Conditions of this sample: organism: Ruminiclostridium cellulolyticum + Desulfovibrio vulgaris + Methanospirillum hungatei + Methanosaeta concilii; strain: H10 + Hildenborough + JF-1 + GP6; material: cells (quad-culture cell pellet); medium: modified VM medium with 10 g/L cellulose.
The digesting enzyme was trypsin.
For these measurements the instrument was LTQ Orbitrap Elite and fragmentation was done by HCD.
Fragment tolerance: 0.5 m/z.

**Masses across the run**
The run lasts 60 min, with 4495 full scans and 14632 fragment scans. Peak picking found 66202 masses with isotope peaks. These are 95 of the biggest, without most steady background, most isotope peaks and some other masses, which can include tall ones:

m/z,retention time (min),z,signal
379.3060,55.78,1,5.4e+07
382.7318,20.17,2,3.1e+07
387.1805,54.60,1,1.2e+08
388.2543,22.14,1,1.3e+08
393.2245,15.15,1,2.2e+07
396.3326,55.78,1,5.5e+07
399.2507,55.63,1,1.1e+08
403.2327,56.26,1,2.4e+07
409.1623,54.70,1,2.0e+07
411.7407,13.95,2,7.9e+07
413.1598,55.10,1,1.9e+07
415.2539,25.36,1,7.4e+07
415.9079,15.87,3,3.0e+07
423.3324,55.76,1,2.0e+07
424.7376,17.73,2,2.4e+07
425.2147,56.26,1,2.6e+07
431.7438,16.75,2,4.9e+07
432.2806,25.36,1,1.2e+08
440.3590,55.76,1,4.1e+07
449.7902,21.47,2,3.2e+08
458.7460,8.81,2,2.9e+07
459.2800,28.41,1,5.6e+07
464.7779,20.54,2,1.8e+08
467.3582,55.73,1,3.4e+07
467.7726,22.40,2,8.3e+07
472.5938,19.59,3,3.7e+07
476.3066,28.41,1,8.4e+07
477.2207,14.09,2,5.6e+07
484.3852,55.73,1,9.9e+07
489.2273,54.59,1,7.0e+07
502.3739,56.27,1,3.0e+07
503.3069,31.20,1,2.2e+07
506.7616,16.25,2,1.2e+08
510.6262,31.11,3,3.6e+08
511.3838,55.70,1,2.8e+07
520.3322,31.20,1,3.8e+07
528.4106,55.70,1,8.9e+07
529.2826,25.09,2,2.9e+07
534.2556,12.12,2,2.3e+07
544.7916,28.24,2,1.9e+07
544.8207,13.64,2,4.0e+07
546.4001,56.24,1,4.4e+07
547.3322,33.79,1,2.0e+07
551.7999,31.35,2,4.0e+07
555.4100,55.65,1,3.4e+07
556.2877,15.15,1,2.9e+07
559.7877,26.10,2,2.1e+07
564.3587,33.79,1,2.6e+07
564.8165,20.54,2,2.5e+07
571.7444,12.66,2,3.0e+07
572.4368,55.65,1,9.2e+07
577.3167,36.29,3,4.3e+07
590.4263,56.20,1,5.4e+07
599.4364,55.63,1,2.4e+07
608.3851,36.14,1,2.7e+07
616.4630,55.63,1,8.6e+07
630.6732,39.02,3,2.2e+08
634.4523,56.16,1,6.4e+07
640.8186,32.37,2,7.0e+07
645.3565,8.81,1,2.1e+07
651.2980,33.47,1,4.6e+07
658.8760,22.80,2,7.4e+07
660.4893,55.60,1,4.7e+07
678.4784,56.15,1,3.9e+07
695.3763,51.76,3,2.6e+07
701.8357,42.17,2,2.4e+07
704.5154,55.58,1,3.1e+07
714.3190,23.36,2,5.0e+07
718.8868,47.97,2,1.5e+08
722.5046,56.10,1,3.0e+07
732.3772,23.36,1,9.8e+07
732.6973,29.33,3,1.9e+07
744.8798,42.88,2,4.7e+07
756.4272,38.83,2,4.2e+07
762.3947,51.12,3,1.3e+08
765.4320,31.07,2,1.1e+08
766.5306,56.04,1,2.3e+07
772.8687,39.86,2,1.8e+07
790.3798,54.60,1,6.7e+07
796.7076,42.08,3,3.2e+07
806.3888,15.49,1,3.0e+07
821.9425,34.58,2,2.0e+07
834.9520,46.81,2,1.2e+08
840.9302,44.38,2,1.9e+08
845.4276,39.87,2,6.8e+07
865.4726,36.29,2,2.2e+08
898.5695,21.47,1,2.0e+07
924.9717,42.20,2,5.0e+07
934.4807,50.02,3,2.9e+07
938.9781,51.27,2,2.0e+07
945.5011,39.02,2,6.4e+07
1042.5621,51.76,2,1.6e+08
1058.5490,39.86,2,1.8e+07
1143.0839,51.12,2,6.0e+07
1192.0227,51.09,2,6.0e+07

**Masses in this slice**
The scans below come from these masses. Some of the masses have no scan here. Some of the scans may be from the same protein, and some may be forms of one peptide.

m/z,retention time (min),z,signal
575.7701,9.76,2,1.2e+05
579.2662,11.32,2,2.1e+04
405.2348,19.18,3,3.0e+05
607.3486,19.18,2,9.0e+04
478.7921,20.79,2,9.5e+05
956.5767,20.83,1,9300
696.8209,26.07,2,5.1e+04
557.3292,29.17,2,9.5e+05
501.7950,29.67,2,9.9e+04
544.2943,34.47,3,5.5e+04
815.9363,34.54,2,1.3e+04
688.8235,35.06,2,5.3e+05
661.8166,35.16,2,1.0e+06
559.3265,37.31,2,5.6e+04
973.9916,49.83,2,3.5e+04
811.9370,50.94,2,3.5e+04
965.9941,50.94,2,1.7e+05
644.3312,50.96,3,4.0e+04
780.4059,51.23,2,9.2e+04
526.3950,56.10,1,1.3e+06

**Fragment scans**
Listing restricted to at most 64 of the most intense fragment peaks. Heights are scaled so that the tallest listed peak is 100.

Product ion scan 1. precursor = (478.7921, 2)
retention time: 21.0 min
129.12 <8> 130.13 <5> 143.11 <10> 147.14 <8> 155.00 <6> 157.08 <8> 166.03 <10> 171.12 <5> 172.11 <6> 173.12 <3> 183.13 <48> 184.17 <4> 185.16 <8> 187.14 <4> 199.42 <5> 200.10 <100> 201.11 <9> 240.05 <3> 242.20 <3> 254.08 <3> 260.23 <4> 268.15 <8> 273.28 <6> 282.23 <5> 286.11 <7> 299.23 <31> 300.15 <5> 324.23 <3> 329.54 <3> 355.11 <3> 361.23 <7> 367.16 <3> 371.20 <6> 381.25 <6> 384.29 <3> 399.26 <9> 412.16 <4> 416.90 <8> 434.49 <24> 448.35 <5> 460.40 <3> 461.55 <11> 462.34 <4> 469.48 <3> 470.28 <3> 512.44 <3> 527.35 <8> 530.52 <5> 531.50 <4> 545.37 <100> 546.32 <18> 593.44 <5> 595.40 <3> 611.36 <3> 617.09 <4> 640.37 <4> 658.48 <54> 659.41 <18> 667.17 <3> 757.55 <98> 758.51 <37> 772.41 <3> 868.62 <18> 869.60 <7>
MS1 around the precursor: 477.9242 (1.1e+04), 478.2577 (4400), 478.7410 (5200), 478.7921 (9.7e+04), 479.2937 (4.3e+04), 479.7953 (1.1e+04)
Sequences that fit:
1) AQVLPSTLK [99%]
Peak assignments: y1-H2O+ at 129.12, y1+ at 147.14, a2+ at 172.11, b2-NH3+ at 183.13, b2+ at 200.10, y2-H2O+ at 242.20, y2+ at 260.23, b3-NH3+ at 282.23, b3+ at 299.23, y3+ at 361.23, a4+ at 384.29, y8-H2O++ at 434.49, y4+ at 448.35, y5-H2O+ at 527.35, y5+ at 545.37, y5+ isotope at 546.32, y6-H2O+ at 640.37, y6+ at 658.48, y6+ isotope at 659.41, y7+ at 757.55, y7+ isotope at 758.51, y8-NH3+ at 868.62, y8-NH3+ isotope at 869.60

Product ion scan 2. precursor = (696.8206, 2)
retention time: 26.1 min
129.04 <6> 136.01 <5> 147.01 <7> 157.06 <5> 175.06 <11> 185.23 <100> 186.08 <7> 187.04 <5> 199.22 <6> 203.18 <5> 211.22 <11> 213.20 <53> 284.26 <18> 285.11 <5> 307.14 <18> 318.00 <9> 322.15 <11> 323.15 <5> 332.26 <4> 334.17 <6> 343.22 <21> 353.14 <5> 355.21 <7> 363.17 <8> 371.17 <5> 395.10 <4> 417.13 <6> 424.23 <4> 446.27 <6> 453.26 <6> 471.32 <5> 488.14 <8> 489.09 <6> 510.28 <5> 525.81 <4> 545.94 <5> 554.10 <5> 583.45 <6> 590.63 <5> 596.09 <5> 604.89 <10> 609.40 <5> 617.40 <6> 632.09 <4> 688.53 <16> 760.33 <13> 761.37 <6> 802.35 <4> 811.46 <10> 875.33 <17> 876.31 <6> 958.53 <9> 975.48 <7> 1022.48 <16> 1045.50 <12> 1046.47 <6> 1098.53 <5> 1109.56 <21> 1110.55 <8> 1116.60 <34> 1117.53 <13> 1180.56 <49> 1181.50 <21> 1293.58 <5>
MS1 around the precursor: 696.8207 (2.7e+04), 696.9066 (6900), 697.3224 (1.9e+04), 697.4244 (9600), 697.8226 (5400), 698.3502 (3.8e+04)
Sequences that fit:
1) VIASFDSYM[+15.9949]SEK [99%]
Peak assignments: y1-H2O+ at 129.04, immonium Y at 136.01, y1+ at 147.01, a2+ at 185.23, b2+ at 213.20, b3+ at 284.26, a4+ at 343.22, y3+ at 363.17, b4+ at 371.17, y4+ at 510.28, y6+ at 760.33, y6+ isotope at 761.37, y7+ at 875.33, y7+ isotope at 876.31, y8+ at 1022.48, y9+ at 1109.56, y9+ isotope at 1110.55, b10+ at 1117.53, y10+ at 1180.56, y10+ isotope at 1181.50, y11+ at 1293.58

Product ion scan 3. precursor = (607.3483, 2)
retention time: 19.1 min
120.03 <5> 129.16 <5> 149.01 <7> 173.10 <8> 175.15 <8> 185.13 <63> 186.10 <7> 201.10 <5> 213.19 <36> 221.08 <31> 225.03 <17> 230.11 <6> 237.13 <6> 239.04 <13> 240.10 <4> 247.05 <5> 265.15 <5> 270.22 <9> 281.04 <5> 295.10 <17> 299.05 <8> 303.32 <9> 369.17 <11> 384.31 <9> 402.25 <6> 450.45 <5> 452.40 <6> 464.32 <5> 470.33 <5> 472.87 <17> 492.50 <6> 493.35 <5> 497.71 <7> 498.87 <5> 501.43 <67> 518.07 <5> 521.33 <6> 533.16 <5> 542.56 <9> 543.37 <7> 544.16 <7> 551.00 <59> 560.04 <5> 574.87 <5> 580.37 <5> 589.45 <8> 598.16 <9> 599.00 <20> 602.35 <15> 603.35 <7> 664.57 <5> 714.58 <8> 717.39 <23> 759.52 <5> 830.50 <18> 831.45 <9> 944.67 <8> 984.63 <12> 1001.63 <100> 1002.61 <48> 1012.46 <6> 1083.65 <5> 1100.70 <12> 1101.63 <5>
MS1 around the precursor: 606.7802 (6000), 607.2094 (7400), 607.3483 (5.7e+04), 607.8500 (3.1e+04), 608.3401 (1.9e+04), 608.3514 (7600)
Sequences that fit:
1) IVGNLDEAVKR [99%]
Peak assignments: y1+ at 175.15, a2+ at 185.13, b2+ at 213.19, b3+ at 270.22, y2+ at 303.32, b4+ at 384.31, y3+ at 402.25, y8++ at 472.87, y9++ at 501.43, y10++ at 551.00, precursor-H2O++ at 598.16, y5+ at 602.35, y5+ isotope at 603.35, y6+ at 717.39, y7+ at 830.50, y7+ isotope at 831.45, y8+ at 944.67, y9-NH3+ at 984.63, y9+ at 1001.63, y9+ isotope at 1002.61, y10-NH3+ at 1083.65, y10+ at 1100.70, y10+ isotope at 1101.63

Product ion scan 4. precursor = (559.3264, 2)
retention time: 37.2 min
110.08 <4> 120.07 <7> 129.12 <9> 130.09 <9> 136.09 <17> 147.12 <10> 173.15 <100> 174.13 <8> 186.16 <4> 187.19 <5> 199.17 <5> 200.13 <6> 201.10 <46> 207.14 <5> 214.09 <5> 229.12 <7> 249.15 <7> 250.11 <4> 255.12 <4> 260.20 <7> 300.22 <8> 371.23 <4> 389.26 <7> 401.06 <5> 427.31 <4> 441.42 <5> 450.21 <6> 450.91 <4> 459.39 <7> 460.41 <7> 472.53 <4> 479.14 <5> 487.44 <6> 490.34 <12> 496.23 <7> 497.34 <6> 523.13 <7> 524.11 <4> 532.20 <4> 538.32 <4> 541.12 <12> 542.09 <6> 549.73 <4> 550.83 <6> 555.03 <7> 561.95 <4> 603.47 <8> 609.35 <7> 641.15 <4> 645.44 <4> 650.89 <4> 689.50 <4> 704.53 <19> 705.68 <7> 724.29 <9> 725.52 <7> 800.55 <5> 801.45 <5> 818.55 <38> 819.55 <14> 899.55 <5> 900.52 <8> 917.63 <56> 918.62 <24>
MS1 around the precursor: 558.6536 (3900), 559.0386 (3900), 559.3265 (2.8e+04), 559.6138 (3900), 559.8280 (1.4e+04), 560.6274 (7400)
Sequences that fit:
1) SIVNTLTEIK [99%]
Peak assignments: y1-H2O+ at 129.12, y1-NH3+ at 130.09, y1+ at 147.12, a2+ at 173.15, b2+ at 201.10, y2+ at 260.20, b3+ at 300.22, y3-H2O+ at 371.23, y3+ at 389.26, y4+ at 490.34, y5+ at 603.47, y6+ at 704.53, y6+ isotope at 705.68, y7-H2O+ at 800.55, y7-NH3+ at 801.45, y7+ at 818.55, y7+ isotope at 819.55, y8-H2O+ at 899.55, y8-NH3+ at 900.52, y8+ at 917.63, y8+ isotope at 918.62

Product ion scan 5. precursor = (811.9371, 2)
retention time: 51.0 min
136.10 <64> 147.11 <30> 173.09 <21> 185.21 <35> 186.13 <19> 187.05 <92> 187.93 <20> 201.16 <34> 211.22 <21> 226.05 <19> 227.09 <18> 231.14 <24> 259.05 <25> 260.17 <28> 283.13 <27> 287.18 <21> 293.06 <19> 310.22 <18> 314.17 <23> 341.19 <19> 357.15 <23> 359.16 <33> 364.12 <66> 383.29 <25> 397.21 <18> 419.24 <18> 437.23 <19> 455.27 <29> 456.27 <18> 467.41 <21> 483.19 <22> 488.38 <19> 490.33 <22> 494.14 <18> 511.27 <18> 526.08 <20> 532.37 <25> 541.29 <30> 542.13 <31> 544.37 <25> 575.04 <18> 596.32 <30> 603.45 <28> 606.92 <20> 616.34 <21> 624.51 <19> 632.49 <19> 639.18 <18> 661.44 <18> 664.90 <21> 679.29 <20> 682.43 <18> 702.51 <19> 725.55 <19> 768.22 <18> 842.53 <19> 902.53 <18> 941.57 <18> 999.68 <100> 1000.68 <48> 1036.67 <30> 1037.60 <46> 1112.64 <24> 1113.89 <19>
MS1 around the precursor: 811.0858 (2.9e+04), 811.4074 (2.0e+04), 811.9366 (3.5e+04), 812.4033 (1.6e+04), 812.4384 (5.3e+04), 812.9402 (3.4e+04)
Sequences that fit:
1) AEYFLPTVVDDLIK [99%]
Peak assignments: immonium Y at 136.10, y1+ at 147.11, a2+ at 173.09, b2+ at 201.16, y2+ at 260.17, b3+ at 364.12, a4+ at 483.19, y4+ at 488.38, b4+ at 511.27, a5+ at 596.32, y5+ at 603.45, y6+ at 702.51, y8+ at 902.53, y9+ at 999.68, y9+ isotope at 1000.68, y10+ at 1112.64

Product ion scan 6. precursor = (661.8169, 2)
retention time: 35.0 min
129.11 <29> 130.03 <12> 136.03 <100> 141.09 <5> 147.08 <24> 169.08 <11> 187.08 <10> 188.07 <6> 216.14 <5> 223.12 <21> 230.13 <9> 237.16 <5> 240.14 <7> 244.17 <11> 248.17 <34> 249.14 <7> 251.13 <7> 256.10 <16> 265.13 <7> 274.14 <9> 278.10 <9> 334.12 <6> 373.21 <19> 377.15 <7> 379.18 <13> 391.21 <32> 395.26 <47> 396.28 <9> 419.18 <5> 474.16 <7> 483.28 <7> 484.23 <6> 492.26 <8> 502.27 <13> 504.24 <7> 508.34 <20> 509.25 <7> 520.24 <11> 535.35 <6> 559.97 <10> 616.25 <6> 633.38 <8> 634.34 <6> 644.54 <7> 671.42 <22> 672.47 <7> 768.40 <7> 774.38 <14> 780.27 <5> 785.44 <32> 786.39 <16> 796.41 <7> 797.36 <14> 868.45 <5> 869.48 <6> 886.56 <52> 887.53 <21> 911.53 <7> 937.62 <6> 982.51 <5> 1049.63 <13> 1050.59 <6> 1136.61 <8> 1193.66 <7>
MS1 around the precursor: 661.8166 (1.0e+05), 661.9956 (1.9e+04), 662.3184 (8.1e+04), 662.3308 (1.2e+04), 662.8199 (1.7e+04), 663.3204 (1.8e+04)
Sequences that fit:
1) EGSYTNYLFTK [99%]
Peak assignments: y1-H2O+ at 129.11, immonium Y at 136.03, y1+ at 147.08, b2-H2O+ at 169.08, b2+ at 187.08, y2-H2O+ at 230.13, y2+ at 248.17, b3-H2O+ at 256.10, b3+ at 274.14, y3-H2O+ at 377.15, y3+ at 395.26, y3+ isotope at 396.28, b4-H2O+ at 419.18, y4+ at 508.34, y4+ isotope at 509.25, b5-H2O+ at 520.24, y9-H2O++ at 559.97, y5+ at 671.42, y5+ isotope at 672.47, y6-NH3+ at 768.40, y6+ at 785.44, y6+ isotope at 786.39, b7-H2O+ at 797.36, y7-H2O+ at 868.45, y7-NH3+ at 869.48, y7+ at 886.56, y7+ isotope at 887.53, b8-NH3+ at 911.53, y8+ at 1049.63, y8+ isotope at 1050.59, y9+ at 1136.61, y10+ at 1193.66

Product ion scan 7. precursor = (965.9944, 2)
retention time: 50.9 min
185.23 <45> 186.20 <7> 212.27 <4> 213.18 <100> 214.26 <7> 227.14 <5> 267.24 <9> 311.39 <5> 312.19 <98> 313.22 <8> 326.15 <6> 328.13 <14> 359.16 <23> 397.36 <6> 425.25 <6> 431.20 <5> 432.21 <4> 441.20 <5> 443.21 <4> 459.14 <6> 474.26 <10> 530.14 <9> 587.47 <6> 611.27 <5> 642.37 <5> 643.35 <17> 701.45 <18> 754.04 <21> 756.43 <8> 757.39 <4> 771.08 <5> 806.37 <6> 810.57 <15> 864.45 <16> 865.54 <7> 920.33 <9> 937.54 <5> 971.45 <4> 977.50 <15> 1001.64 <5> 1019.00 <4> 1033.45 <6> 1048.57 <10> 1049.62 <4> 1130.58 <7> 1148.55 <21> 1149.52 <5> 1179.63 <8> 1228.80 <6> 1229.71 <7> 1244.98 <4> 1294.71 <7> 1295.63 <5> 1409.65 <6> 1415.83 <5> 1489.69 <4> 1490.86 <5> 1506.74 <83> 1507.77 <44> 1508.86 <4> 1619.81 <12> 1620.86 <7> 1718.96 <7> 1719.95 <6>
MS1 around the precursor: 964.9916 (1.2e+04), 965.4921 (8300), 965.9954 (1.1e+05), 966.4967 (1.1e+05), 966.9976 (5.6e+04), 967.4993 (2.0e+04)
Sequences that fit:
1) VIVLPDDMALYNIDPDK [99%]
Peak assignments: a2+ at 185.23, b2+ at 213.18, b3+ at 312.19, y3+ at 359.16, a4+ at 397.36, b4+ at 425.25, y4+ at 474.26, y5+ at 587.47, y6+ at 701.45, y13++ at 754.04, y14++ at 810.57, y7+ at 864.45, b9-NH3+ at 937.54, y8+ at 977.50, y9+ at 1048.57, y10+ at 1179.63, y11+ at 1294.71, y11+ isotope at 1295.63, y12+ at 1409.65, y13-NH3+ at 1489.69, y13-NH3+ isotope at 1490.86, y13+ at 1506.74, y13+ isotope at 1507.77, y14+ at 1619.81, y14+ isotope at 1620.86, y15+ at 1718.96, y15+ isotope at 1719.95

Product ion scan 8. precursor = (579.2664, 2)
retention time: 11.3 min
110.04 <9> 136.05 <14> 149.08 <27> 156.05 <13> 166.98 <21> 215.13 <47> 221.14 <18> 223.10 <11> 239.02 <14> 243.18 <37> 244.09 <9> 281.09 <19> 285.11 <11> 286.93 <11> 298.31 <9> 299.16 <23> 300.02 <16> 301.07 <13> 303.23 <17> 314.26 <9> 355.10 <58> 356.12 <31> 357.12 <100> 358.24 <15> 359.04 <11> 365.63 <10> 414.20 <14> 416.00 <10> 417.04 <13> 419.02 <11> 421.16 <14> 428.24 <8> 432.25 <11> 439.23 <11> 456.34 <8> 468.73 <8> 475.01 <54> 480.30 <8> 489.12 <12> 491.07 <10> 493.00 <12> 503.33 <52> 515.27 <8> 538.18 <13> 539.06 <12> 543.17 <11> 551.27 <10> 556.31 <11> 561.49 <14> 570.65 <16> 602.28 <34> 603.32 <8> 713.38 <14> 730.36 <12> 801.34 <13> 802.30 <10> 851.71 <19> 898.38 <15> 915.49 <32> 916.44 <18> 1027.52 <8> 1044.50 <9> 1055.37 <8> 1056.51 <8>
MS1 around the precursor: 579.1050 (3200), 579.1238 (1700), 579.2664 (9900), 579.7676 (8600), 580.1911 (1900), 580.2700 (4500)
Sequences that fit:
1) IENAQVAEM[+15.9949]H [99%]
Peak assignments: immonium H at 110.04, y1+ at 156.05, a2+ at 215.13, b2+ at 243.18, y2-H2O+ at 285.11, y2+ at 303.23, b3+ at 357.12, b3+ isotope at 358.24, y3-H2O+ at 414.20, b4+ at 428.24, y3+ at 432.25, y4+ at 503.33, b5+ at 556.31, y5+ at 602.28, y5+ isotope at 603.32, y6-NH3+ at 713.38, y6+ at 730.36, y7+ at 801.34, y8-NH3+ at 898.38, y8+ at 915.49, y8+ isotope at 916.44, y9-NH3+ at 1027.52, y9+ at 1044.50

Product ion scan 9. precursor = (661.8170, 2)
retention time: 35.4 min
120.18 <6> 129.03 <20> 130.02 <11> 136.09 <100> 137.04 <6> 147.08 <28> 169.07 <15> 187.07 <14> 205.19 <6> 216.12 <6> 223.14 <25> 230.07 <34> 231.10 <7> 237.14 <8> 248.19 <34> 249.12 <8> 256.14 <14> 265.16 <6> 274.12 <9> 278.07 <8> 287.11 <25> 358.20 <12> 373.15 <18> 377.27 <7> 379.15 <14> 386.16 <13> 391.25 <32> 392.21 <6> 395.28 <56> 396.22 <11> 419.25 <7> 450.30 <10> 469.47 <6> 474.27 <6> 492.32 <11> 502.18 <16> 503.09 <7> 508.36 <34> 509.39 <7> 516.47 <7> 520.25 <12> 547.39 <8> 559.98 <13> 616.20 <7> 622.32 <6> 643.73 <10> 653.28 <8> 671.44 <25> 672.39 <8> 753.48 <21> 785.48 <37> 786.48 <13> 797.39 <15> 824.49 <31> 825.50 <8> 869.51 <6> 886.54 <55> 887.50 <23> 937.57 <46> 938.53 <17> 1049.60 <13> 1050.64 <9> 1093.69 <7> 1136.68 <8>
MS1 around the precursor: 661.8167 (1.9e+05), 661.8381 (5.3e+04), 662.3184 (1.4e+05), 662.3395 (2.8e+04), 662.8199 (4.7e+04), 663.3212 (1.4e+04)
Same precursor as scan 6 and at about the same time. Shared peaks include scan 6's y2+, y3+, y4+, y5+, y6+, y7+, y8+ and y9+.
Sequences that fit:
1) EGSYTNYLFTK [99%]
Peak assignments: immonium F at 120.18, immonium Y at 136.09, y1+ at 147.08, b2-H2O+ at 169.07, b2+ at 187.07, y2+ at 248.19, b3-H2O+ at 256.14, b3+ at 274.12, y3-H2O+ at 377.27, y3+ at 395.28, y3+ isotope at 396.22, b4-H2O+ at 419.25, y4+ at 508.36, y4+ isotope at 509.39, y8-H2O++ at 516.47, b5-H2O+ at 520.25, y9-H2O++ at 559.98, y5+ at 671.44, y5+ isotope at 672.39, y6+ at 785.48, y6+ isotope at 786.48, b7-H2O+ at 797.39, y7-NH3+ at 869.51, y7+ at 886.54, y7+ isotope at 887.50, y8+ at 1049.60, y8+ isotope at 1050.64, y9+ at 1136.68

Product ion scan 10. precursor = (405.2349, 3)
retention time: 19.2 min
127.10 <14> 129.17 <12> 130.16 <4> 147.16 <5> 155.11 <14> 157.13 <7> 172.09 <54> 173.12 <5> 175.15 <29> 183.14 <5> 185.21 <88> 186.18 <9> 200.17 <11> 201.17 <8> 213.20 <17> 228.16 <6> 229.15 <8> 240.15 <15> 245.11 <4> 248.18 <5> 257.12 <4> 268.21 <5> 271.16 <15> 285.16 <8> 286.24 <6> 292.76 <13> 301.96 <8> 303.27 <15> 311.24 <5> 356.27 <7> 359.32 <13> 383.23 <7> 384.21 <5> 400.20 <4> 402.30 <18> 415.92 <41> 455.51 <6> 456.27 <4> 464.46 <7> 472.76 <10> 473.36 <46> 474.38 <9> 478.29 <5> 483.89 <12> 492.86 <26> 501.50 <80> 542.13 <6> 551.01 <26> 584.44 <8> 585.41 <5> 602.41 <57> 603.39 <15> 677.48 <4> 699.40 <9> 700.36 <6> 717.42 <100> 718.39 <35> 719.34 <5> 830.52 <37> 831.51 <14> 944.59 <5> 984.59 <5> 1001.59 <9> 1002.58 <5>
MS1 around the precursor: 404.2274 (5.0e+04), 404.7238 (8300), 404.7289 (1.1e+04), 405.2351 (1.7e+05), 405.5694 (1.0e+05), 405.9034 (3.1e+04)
Same neutral mass as scan 3, in a different charge state and at about the same time. The peaks in common include scan 3's y5+, y6+, y7+, y8+, y8++, y9+, y9++ and y10++.
Sequences that fit:
1) IVGNLDEAVKR [99%]
Peak assignments: y1-H2O+ at 157.13, y1+ at 175.15, a2+ at 185.21, b2+ at 213.20, b5-H2O++ or y6+++ at 240.15, y2-H2O+ at 285.16, y5-H2O++ at 292.76, y5++ at 301.96, y2+ at 303.27, a4+ at 356.27, y6++ at 359.32, y3+ at 402.30, y7++ at 415.92, y8++ at 472.76, y4+ at 473.36, y4+ isotope at 474.38, y9++ at 501.50, y10++ at 551.01, y5-H2O+ at 584.44, y5+ at 602.41, y5+ isotope at 603.39, y6-H2O+ at 699.40, y6+ at 717.42, y6+ isotope at 718.39, y7+ at 830.52, y7+ isotope at 831.51, y8+ at 944.59, y9-NH3+ at 984.59, y9+ at 1001.59, y9+ isotope at 1002.58

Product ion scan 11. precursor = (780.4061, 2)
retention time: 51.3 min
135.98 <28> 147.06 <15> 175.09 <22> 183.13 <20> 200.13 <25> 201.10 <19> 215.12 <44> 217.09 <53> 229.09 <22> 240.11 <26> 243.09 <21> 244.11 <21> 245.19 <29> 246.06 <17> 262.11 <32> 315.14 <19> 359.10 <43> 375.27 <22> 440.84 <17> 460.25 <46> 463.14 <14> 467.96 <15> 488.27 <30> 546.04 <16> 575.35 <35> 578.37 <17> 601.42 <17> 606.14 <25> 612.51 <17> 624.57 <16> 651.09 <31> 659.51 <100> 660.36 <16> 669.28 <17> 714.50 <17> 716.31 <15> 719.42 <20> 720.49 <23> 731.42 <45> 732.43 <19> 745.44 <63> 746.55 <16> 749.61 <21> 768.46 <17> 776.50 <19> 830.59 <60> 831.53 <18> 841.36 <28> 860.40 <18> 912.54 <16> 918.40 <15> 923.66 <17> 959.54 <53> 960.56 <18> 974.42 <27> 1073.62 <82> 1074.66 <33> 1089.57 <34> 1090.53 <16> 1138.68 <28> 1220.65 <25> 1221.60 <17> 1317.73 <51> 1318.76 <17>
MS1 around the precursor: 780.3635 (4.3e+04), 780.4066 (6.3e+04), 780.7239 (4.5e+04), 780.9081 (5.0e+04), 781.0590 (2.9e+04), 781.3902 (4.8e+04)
Sequences that fit:
1) ELPFNEVENLISR [99%]
Peak assignments: y1+ at 175.09, a2+ at 215.12, b2+ at 243.09, y2-NH3+ at 245.19, y2+ at 262.11, y3+ at 375.27, y4+ at 488.27, b5+ at 601.42, y11++ at 659.51, y6+ at 731.42, y6+ isotope at 732.43, y7+ at 830.59, y7+ isotope at 831.53, y8+ at 959.54, y8+ isotope at 960.56, y9+ at 1073.62, y9+ isotope at 1074.66, y10+ at 1220.65, y10+ isotope at 1221.60, y11+ at 1317.73, y11+ isotope at 1318.76

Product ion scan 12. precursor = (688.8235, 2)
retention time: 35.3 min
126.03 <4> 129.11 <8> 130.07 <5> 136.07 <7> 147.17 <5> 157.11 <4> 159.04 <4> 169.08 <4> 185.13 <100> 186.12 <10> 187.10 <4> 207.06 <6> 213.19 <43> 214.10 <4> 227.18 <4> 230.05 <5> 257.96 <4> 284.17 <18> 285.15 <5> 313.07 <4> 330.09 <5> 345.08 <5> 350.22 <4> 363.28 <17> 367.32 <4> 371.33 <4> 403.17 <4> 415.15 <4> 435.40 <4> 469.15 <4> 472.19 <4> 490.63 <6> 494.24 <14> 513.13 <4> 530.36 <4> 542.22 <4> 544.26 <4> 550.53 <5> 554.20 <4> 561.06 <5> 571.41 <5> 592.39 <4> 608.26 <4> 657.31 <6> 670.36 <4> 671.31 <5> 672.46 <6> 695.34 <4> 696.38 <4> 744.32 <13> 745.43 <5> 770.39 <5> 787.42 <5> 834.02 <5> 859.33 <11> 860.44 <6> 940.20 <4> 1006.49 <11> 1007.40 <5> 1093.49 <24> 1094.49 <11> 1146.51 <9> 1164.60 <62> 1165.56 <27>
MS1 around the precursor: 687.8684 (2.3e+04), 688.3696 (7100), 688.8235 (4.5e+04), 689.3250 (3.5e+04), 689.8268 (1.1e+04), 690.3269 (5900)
Against scan 2, the neutral mass is about 15.99 Da lighter. The peaks in common include scan 2's b2+, b3+, b4+, y1+ and y3+. Moved by the same mass: that scan's y4+ to 494.24, y6+ to 744.32, y7+ to 859.33, y8+ to 1006.49, y9+ to 1093.49.
Sequences that fit:
1) VIASFDSYMSEK [99%]
Peak assignments: y1-H2O+ at 129.11, immonium Y at 136.07, y1+ at 147.17, a2+ at 185.13, b2+ at 213.19, b3+ at 284.17, y3+ at 363.28, b4+ at 371.33, y4+ at 494.24, y5+ at 657.31, y6+ at 744.32, y6+ isotope at 745.43, y7+ at 859.33, y7+ isotope at 860.44, y8+ at 1006.49, y8+ isotope at 1007.40, y9+ at 1093.49, y9+ isotope at 1094.49, y10-H2O+ at 1146.51, y10+ at 1164.60, y10+ isotope at 1165.56

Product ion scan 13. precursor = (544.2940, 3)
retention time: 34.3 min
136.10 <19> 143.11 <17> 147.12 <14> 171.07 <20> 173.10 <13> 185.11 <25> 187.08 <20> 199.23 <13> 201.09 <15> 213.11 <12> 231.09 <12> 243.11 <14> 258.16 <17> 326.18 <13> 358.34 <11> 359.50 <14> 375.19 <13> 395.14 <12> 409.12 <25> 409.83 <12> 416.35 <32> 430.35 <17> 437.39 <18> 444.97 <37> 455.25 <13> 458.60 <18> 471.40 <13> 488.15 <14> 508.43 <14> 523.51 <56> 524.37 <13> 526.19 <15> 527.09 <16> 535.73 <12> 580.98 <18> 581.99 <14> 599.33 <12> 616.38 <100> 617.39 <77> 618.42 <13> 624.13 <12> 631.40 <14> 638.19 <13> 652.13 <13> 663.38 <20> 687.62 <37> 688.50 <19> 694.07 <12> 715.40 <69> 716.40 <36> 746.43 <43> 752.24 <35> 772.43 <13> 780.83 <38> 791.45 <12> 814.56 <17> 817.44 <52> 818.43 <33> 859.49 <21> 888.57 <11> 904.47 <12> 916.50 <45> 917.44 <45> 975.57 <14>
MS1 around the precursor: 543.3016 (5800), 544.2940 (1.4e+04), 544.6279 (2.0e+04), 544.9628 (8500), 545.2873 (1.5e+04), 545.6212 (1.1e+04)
Sequences that fit:
1) AGEAGRGFAVVAEQIR [99%]
Peak assignments: b3+ at 258.16, y3+ at 416.35, y5+ at 616.38, y12++ at 652.13, b14-H2O++ at 663.38, y13++ at 687.62, y6+ at 715.40, y6+ isotope at 716.40, b8+ at 746.43, y14++ at 752.24, y15++ at 780.83, y7+ at 814.56, b9+ at 817.44, b9+ isotope at 818.43, b10+ at 916.50

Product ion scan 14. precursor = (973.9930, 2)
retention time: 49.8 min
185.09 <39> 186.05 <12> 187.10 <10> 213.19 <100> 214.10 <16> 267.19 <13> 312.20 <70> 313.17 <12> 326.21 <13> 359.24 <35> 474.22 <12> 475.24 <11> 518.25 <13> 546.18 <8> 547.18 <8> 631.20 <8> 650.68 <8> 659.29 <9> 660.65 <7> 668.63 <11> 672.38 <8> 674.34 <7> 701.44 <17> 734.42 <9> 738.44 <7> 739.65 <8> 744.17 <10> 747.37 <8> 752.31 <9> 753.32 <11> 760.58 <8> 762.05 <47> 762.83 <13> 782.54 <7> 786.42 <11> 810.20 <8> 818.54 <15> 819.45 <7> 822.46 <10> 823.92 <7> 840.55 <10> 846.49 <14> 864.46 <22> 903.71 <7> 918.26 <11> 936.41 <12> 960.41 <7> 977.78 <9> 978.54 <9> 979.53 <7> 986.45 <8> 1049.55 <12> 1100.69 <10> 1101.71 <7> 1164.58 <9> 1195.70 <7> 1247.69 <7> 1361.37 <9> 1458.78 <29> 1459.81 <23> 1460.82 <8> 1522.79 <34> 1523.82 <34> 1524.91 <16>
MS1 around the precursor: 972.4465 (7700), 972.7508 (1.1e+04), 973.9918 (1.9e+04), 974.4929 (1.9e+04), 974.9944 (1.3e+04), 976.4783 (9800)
Relative to scan 7, the neutral mass is about 16.00 Da heavier. Recurring here: scan 7's b2+, b3+, y3+, y4+, y6+ and y7+. Shifted by that mass, divided by the ion's charge: that scan's y10+ to 1195.70, y13+ to 1522.79, y13++ to 762.05, y14++ to 818.54.
Sequences that fit:
1) VIVLPDDM[+15.9949]ALYNIDPDK [99%]
Peak assignments: a2+ at 185.09, b2+ at 213.19, b3+ at 312.20, y3+ at 359.24, y4+ at 474.22, y6+ at 701.44, b7-H2O+ at 734.42, b7+ at 752.31, y13++ at 762.05, y14++ at 818.54, y7-H2O+ at 846.49, y7+ at 864.46, y8-NH3+ at 960.41, y10+ at 1195.70, y13+ at 1522.79, y13+ isotope at 1523.82

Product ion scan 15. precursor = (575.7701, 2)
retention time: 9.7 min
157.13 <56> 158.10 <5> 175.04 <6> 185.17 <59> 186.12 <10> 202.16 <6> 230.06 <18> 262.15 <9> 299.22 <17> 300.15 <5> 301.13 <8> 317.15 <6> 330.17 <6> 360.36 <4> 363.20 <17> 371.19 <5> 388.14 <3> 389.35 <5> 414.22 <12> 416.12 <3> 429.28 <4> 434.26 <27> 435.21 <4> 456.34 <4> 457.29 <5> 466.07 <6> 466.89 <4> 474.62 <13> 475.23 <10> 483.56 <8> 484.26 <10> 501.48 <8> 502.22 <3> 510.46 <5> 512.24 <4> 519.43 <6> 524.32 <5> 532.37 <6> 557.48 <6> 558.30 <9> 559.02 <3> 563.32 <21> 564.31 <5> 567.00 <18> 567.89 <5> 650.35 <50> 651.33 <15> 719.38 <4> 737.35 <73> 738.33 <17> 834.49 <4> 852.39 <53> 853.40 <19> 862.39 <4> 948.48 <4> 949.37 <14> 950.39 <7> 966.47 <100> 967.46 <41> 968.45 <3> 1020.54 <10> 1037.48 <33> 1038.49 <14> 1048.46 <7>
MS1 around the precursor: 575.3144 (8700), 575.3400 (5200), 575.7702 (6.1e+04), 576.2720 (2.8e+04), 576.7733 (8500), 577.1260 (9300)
Sequences that fit:
1) LANDSSEATSR [99%]
Peak assignments: a2+ at 157.13, y1+ at 175.04, b2+ at 185.17, y2+ at 262.15, b3+ at 299.22, y3+ at 363.20, b4+ at 414.22, y4+ at 434.26, y4+ isotope at 435.21, b5-NH3+ at 484.26, y10++ at 519.43, y5+ at 563.32, y5+ isotope at 564.31, precursor-H2O++ at 567.00, y6+ at 650.35, y6+ isotope at 651.33, y7-H2O+ at 719.38, y7+ at 737.35, y7+ isotope at 738.33, y8-H2O+ at 834.49, y8+ at 852.39, y8+ isotope at 853.40, y9-NH3+ at 949.37, y9-NH3+ isotope at 950.39, y9+ at 966.47, y9+ isotope at 967.46, y10-NH3+ at 1020.54, y10+ at 1037.48, y10+ isotope at 1038.49

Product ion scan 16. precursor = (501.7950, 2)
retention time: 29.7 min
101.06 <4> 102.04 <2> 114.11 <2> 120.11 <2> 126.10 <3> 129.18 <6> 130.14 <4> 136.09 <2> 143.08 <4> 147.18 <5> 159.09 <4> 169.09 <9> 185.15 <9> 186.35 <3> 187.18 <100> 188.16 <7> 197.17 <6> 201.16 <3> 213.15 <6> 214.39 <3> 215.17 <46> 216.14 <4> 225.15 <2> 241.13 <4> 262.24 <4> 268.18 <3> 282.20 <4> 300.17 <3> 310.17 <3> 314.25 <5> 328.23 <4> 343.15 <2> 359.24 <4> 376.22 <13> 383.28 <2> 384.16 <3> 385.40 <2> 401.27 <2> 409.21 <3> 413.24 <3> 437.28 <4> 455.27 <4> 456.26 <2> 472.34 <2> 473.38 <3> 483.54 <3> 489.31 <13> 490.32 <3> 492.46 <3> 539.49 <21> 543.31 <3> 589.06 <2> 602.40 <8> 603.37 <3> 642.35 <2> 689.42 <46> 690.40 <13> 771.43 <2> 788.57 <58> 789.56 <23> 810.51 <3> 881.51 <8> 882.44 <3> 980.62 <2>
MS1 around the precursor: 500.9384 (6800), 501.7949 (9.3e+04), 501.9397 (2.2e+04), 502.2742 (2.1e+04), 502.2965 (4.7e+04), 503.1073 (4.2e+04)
Sequences that fit:
1) TLVSIINDK [99%]
Peak assignments: y1-H2O+ at 129.18, y1+ at 147.18, a2+ at 187.18, b2-H2O+ at 197.17, b2+ at 215.17, y2+ at 262.24, b3+ at 314.25, y3-NH3+ at 359.24, y3+ at 376.22, b4-H2O+ at 383.28, b4+ at 401.27, y4-NH3+ at 472.34, y4+ at 489.31, y4+ isotope at 490.32, y5+ at 602.40, y5+ isotope at 603.37, y6+ at 689.42, y6+ isotope at 690.40, y7-NH3+ at 771.43, y7+ at 788.57, y7+ isotope at 789.56

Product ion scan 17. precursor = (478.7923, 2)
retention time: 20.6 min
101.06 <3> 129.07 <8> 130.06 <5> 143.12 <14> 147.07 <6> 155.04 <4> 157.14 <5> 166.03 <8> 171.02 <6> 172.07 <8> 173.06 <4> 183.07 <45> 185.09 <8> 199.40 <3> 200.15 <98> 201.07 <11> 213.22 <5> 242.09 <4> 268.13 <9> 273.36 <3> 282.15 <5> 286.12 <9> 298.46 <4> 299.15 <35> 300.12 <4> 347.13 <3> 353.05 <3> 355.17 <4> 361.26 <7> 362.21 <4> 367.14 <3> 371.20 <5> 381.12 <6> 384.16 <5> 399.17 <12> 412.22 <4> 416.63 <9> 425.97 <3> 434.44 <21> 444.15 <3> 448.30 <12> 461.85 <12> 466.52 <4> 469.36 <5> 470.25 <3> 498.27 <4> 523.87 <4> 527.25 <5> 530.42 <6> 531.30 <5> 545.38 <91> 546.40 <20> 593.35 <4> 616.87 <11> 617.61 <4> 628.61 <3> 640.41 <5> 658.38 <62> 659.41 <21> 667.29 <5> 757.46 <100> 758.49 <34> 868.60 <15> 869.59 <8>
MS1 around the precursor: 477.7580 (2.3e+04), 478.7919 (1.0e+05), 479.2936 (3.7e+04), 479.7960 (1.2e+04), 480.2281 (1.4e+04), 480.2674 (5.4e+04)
Same precursor as scan 1 and at about the same time. Shared peaks include scan 1's b2+, b3+, y1+, y3+, y4+, y5+, y6+ and y7+.
Sequences that fit:
1) AQVLPSTLK [99%]
Peak assignments: y1-H2O+ at 129.07, y1+ at 147.07, a2+ at 172.07, b2-NH3+ at 183.07, b2+ at 200.15, b3-NH3+ at 282.15, b3+ at 299.15, y3+ at 361.26, b4+ at 412.22, y8-H2O++ at 434.44, y4+ at 448.30, y5-H2O+ at 527.25, y5+ at 545.38, y5+ isotope at 546.40, y6-H2O+ at 640.41, y6+ at 658.38, y6+ isotope at 659.41, y7+ at 757.46, y7+ isotope at 758.49, y8-NH3+ at 868.60, y8-NH3+ isotope at 869.59

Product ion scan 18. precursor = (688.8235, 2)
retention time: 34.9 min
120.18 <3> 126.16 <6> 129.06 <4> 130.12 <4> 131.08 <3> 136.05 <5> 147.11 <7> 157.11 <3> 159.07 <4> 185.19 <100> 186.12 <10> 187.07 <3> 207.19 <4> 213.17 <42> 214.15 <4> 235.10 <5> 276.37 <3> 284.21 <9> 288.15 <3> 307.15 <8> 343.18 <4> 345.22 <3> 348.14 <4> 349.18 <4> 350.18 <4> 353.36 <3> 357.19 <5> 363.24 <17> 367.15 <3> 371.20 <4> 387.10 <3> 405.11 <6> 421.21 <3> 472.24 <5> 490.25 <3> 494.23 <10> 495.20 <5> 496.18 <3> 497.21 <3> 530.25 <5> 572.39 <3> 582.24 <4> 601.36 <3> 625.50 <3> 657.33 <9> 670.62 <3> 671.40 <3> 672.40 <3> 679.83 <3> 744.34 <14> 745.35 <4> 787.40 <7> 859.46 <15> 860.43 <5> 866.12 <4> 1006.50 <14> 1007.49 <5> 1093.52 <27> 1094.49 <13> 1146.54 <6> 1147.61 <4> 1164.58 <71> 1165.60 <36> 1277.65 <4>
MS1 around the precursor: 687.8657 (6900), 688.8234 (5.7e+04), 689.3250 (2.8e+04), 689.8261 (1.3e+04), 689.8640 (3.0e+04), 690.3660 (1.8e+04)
The same precursor as scan 12 and at about the same time. Recurring here: that scan's y3+, y4+, y5+, y6+, y7+, y8+, y9+ and y10+.
Sequences that fit:
1) VIASFDSYMSEK [99%]
Peak assignments: immonium F at 120.18, y1-H2O+ at 129.06, immonium Y at 136.05, y1+ at 147.11, a2+ at 185.19, b2+ at 213.17, b3+ at 284.21, a4+ at 343.18, y3-H2O+ at 345.22, b4-H2O+ at 353.36, y3+ at 363.24, b4+ at 371.20, a5+ at 490.25, y4+ at 494.23, y5+ at 657.33, precursor-H2O++ at 679.83, y6+ at 744.34, y6+ isotope at 745.35, y7+ at 859.46, y7+ isotope at 860.43, y8+ at 1006.50, y8+ isotope at 1007.49, y9+ at 1093.52, y9+ isotope at 1094.49, y10-H2O+ at 1146.54, y10-H2O+ isotope at 1147.61, y10+ at 1164.58, y10+ isotope at 1165.60, y11+ at 1277.65

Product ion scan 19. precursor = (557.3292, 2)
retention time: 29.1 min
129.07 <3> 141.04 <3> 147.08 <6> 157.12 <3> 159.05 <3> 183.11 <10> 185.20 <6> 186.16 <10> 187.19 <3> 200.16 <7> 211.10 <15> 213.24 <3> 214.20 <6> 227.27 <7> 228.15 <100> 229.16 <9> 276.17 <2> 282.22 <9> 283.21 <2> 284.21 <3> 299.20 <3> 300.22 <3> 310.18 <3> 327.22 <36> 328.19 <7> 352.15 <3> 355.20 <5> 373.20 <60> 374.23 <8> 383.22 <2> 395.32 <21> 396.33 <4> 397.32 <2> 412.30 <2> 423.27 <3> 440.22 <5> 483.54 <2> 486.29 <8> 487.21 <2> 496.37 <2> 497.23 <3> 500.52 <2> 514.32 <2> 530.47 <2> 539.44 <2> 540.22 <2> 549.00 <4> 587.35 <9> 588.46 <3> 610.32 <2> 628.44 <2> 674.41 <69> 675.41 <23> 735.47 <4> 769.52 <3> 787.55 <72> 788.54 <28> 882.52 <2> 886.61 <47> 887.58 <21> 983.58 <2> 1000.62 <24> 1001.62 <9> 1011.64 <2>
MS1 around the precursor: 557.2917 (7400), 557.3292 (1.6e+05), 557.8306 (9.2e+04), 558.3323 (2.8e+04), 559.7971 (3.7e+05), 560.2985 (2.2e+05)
Sequences that fit:
1) INVISTLPEK [99%]
Peak assignments: y1-H2O+ at 129.07, y1+ at 147.08, a2+ at 200.16, b2-NH3+ at 211.10, b2+ at 228.15, y2+ at 276.17, a3+ at 299.20, b3-NH3+ at 310.18, b3+ at 327.22, y3-H2O+ at 355.20, y3+ at 373.20, y3+ isotope at 374.23, a4+ at 412.30, b4-NH3+ at 423.27, b4+ at 440.22, y4+ at 486.29, y4+ isotope at 487.21, y5+ at 587.35, y5+ isotope at 588.46, b6-H2O+ at 610.32, b6+ at 628.44, y6+ at 674.41, y6+ isotope at 675.41, y7-H2O+ at 769.52, y7+ at 787.55, y7+ isotope at 788.54, y8+ at 886.61, y8+ isotope at 887.58, y9-NH3+ at 983.58, y9+ at 1000.62, y9+ isotope at 1001.62

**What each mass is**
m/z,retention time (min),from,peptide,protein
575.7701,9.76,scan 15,LANDSSEATSR,Methyl-accepting chemotaxis sensory transducer (B8I689)
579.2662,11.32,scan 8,IENAQVAEM[+15.9949]H,Alpha-glucan phosphorylase (B8I4Q3)
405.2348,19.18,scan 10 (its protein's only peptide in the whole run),IVGNLDEAVKR,LUD domain-containing protein (B8I8V5) (rests on one peptide)
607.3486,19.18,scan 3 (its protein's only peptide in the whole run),IVGNLDEAVKR,LUD domain-containing protein (B8I8V5) (rests on one peptide)
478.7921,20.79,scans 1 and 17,AQVLPSTLK,Methyl-accepting chemotaxis sensory transducer (B8I689)
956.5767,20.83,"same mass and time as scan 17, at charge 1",AQVLPSTLK,Methyl-accepting chemotaxis sensory transducer (B8I689)
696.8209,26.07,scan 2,VIASFDSYM[+15.9949]SEK,Alpha-glucan phosphorylase (B8I4Q3)
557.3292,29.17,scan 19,INVISTLPEK,Alpha-glucan phosphorylase (B8I4Q3)
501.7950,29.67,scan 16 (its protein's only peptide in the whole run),TLVSIINDK,secA (rests on one peptide)
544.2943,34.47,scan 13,AGEAGRGFAVVAEQIR,Methyl-accepting chemotaxis sensory transducer (B8I689)
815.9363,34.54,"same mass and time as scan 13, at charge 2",AGEAGRGFAVVAEQIR,Methyl-accepting chemotaxis sensory transducer (B8I689)
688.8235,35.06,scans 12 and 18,VIASFDSYMSEK,Alpha-glucan phosphorylase (B8I4Q3)
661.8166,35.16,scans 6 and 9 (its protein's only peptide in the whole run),EGSYTNYLFTK,hisI (rests on one peptide)
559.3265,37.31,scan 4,SIVNTLTEIK,Cytochrome b5 (B8I5T0)
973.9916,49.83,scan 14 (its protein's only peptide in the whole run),VIVLPDDM[+15.9949]ALYNIDPDK,Patatin (B8I1X7) (rests on one peptide)
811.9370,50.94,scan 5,AEYFLPTVVDDLIK,Nucleotidyl transferase domain-containing protein (B8I5T6)
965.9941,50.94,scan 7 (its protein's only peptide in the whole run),VIVLPDDMALYNIDPDK,Patatin (B8I1X7) (rests on one peptide)
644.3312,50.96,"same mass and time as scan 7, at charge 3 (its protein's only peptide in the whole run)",VIVLPDDMALYNIDPDK,Patatin (B8I1X7) (rests on one peptide)
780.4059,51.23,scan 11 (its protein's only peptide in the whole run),ELPFNEVENLISR,AMP-dependent synthetase and ligase (B8I1C5) (rests on one peptide)
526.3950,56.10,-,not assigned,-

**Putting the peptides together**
- Scans 1, 13, 15 and 17: 3 peptides of Methyl-accepting chemotaxis sensory transducer (Ccel_2526, B8I689). These scans cover residues 148-156, 530-545 and 547-557 of its 680 residues.
- Scans 2, 8, 12, 18 and 19: 3 peptides of Alpha-glucan phosphorylase (Ccel_2215, B8I4Q3). These scans cover residues 7-16, 82-93 and 794-803 of its 853 residues.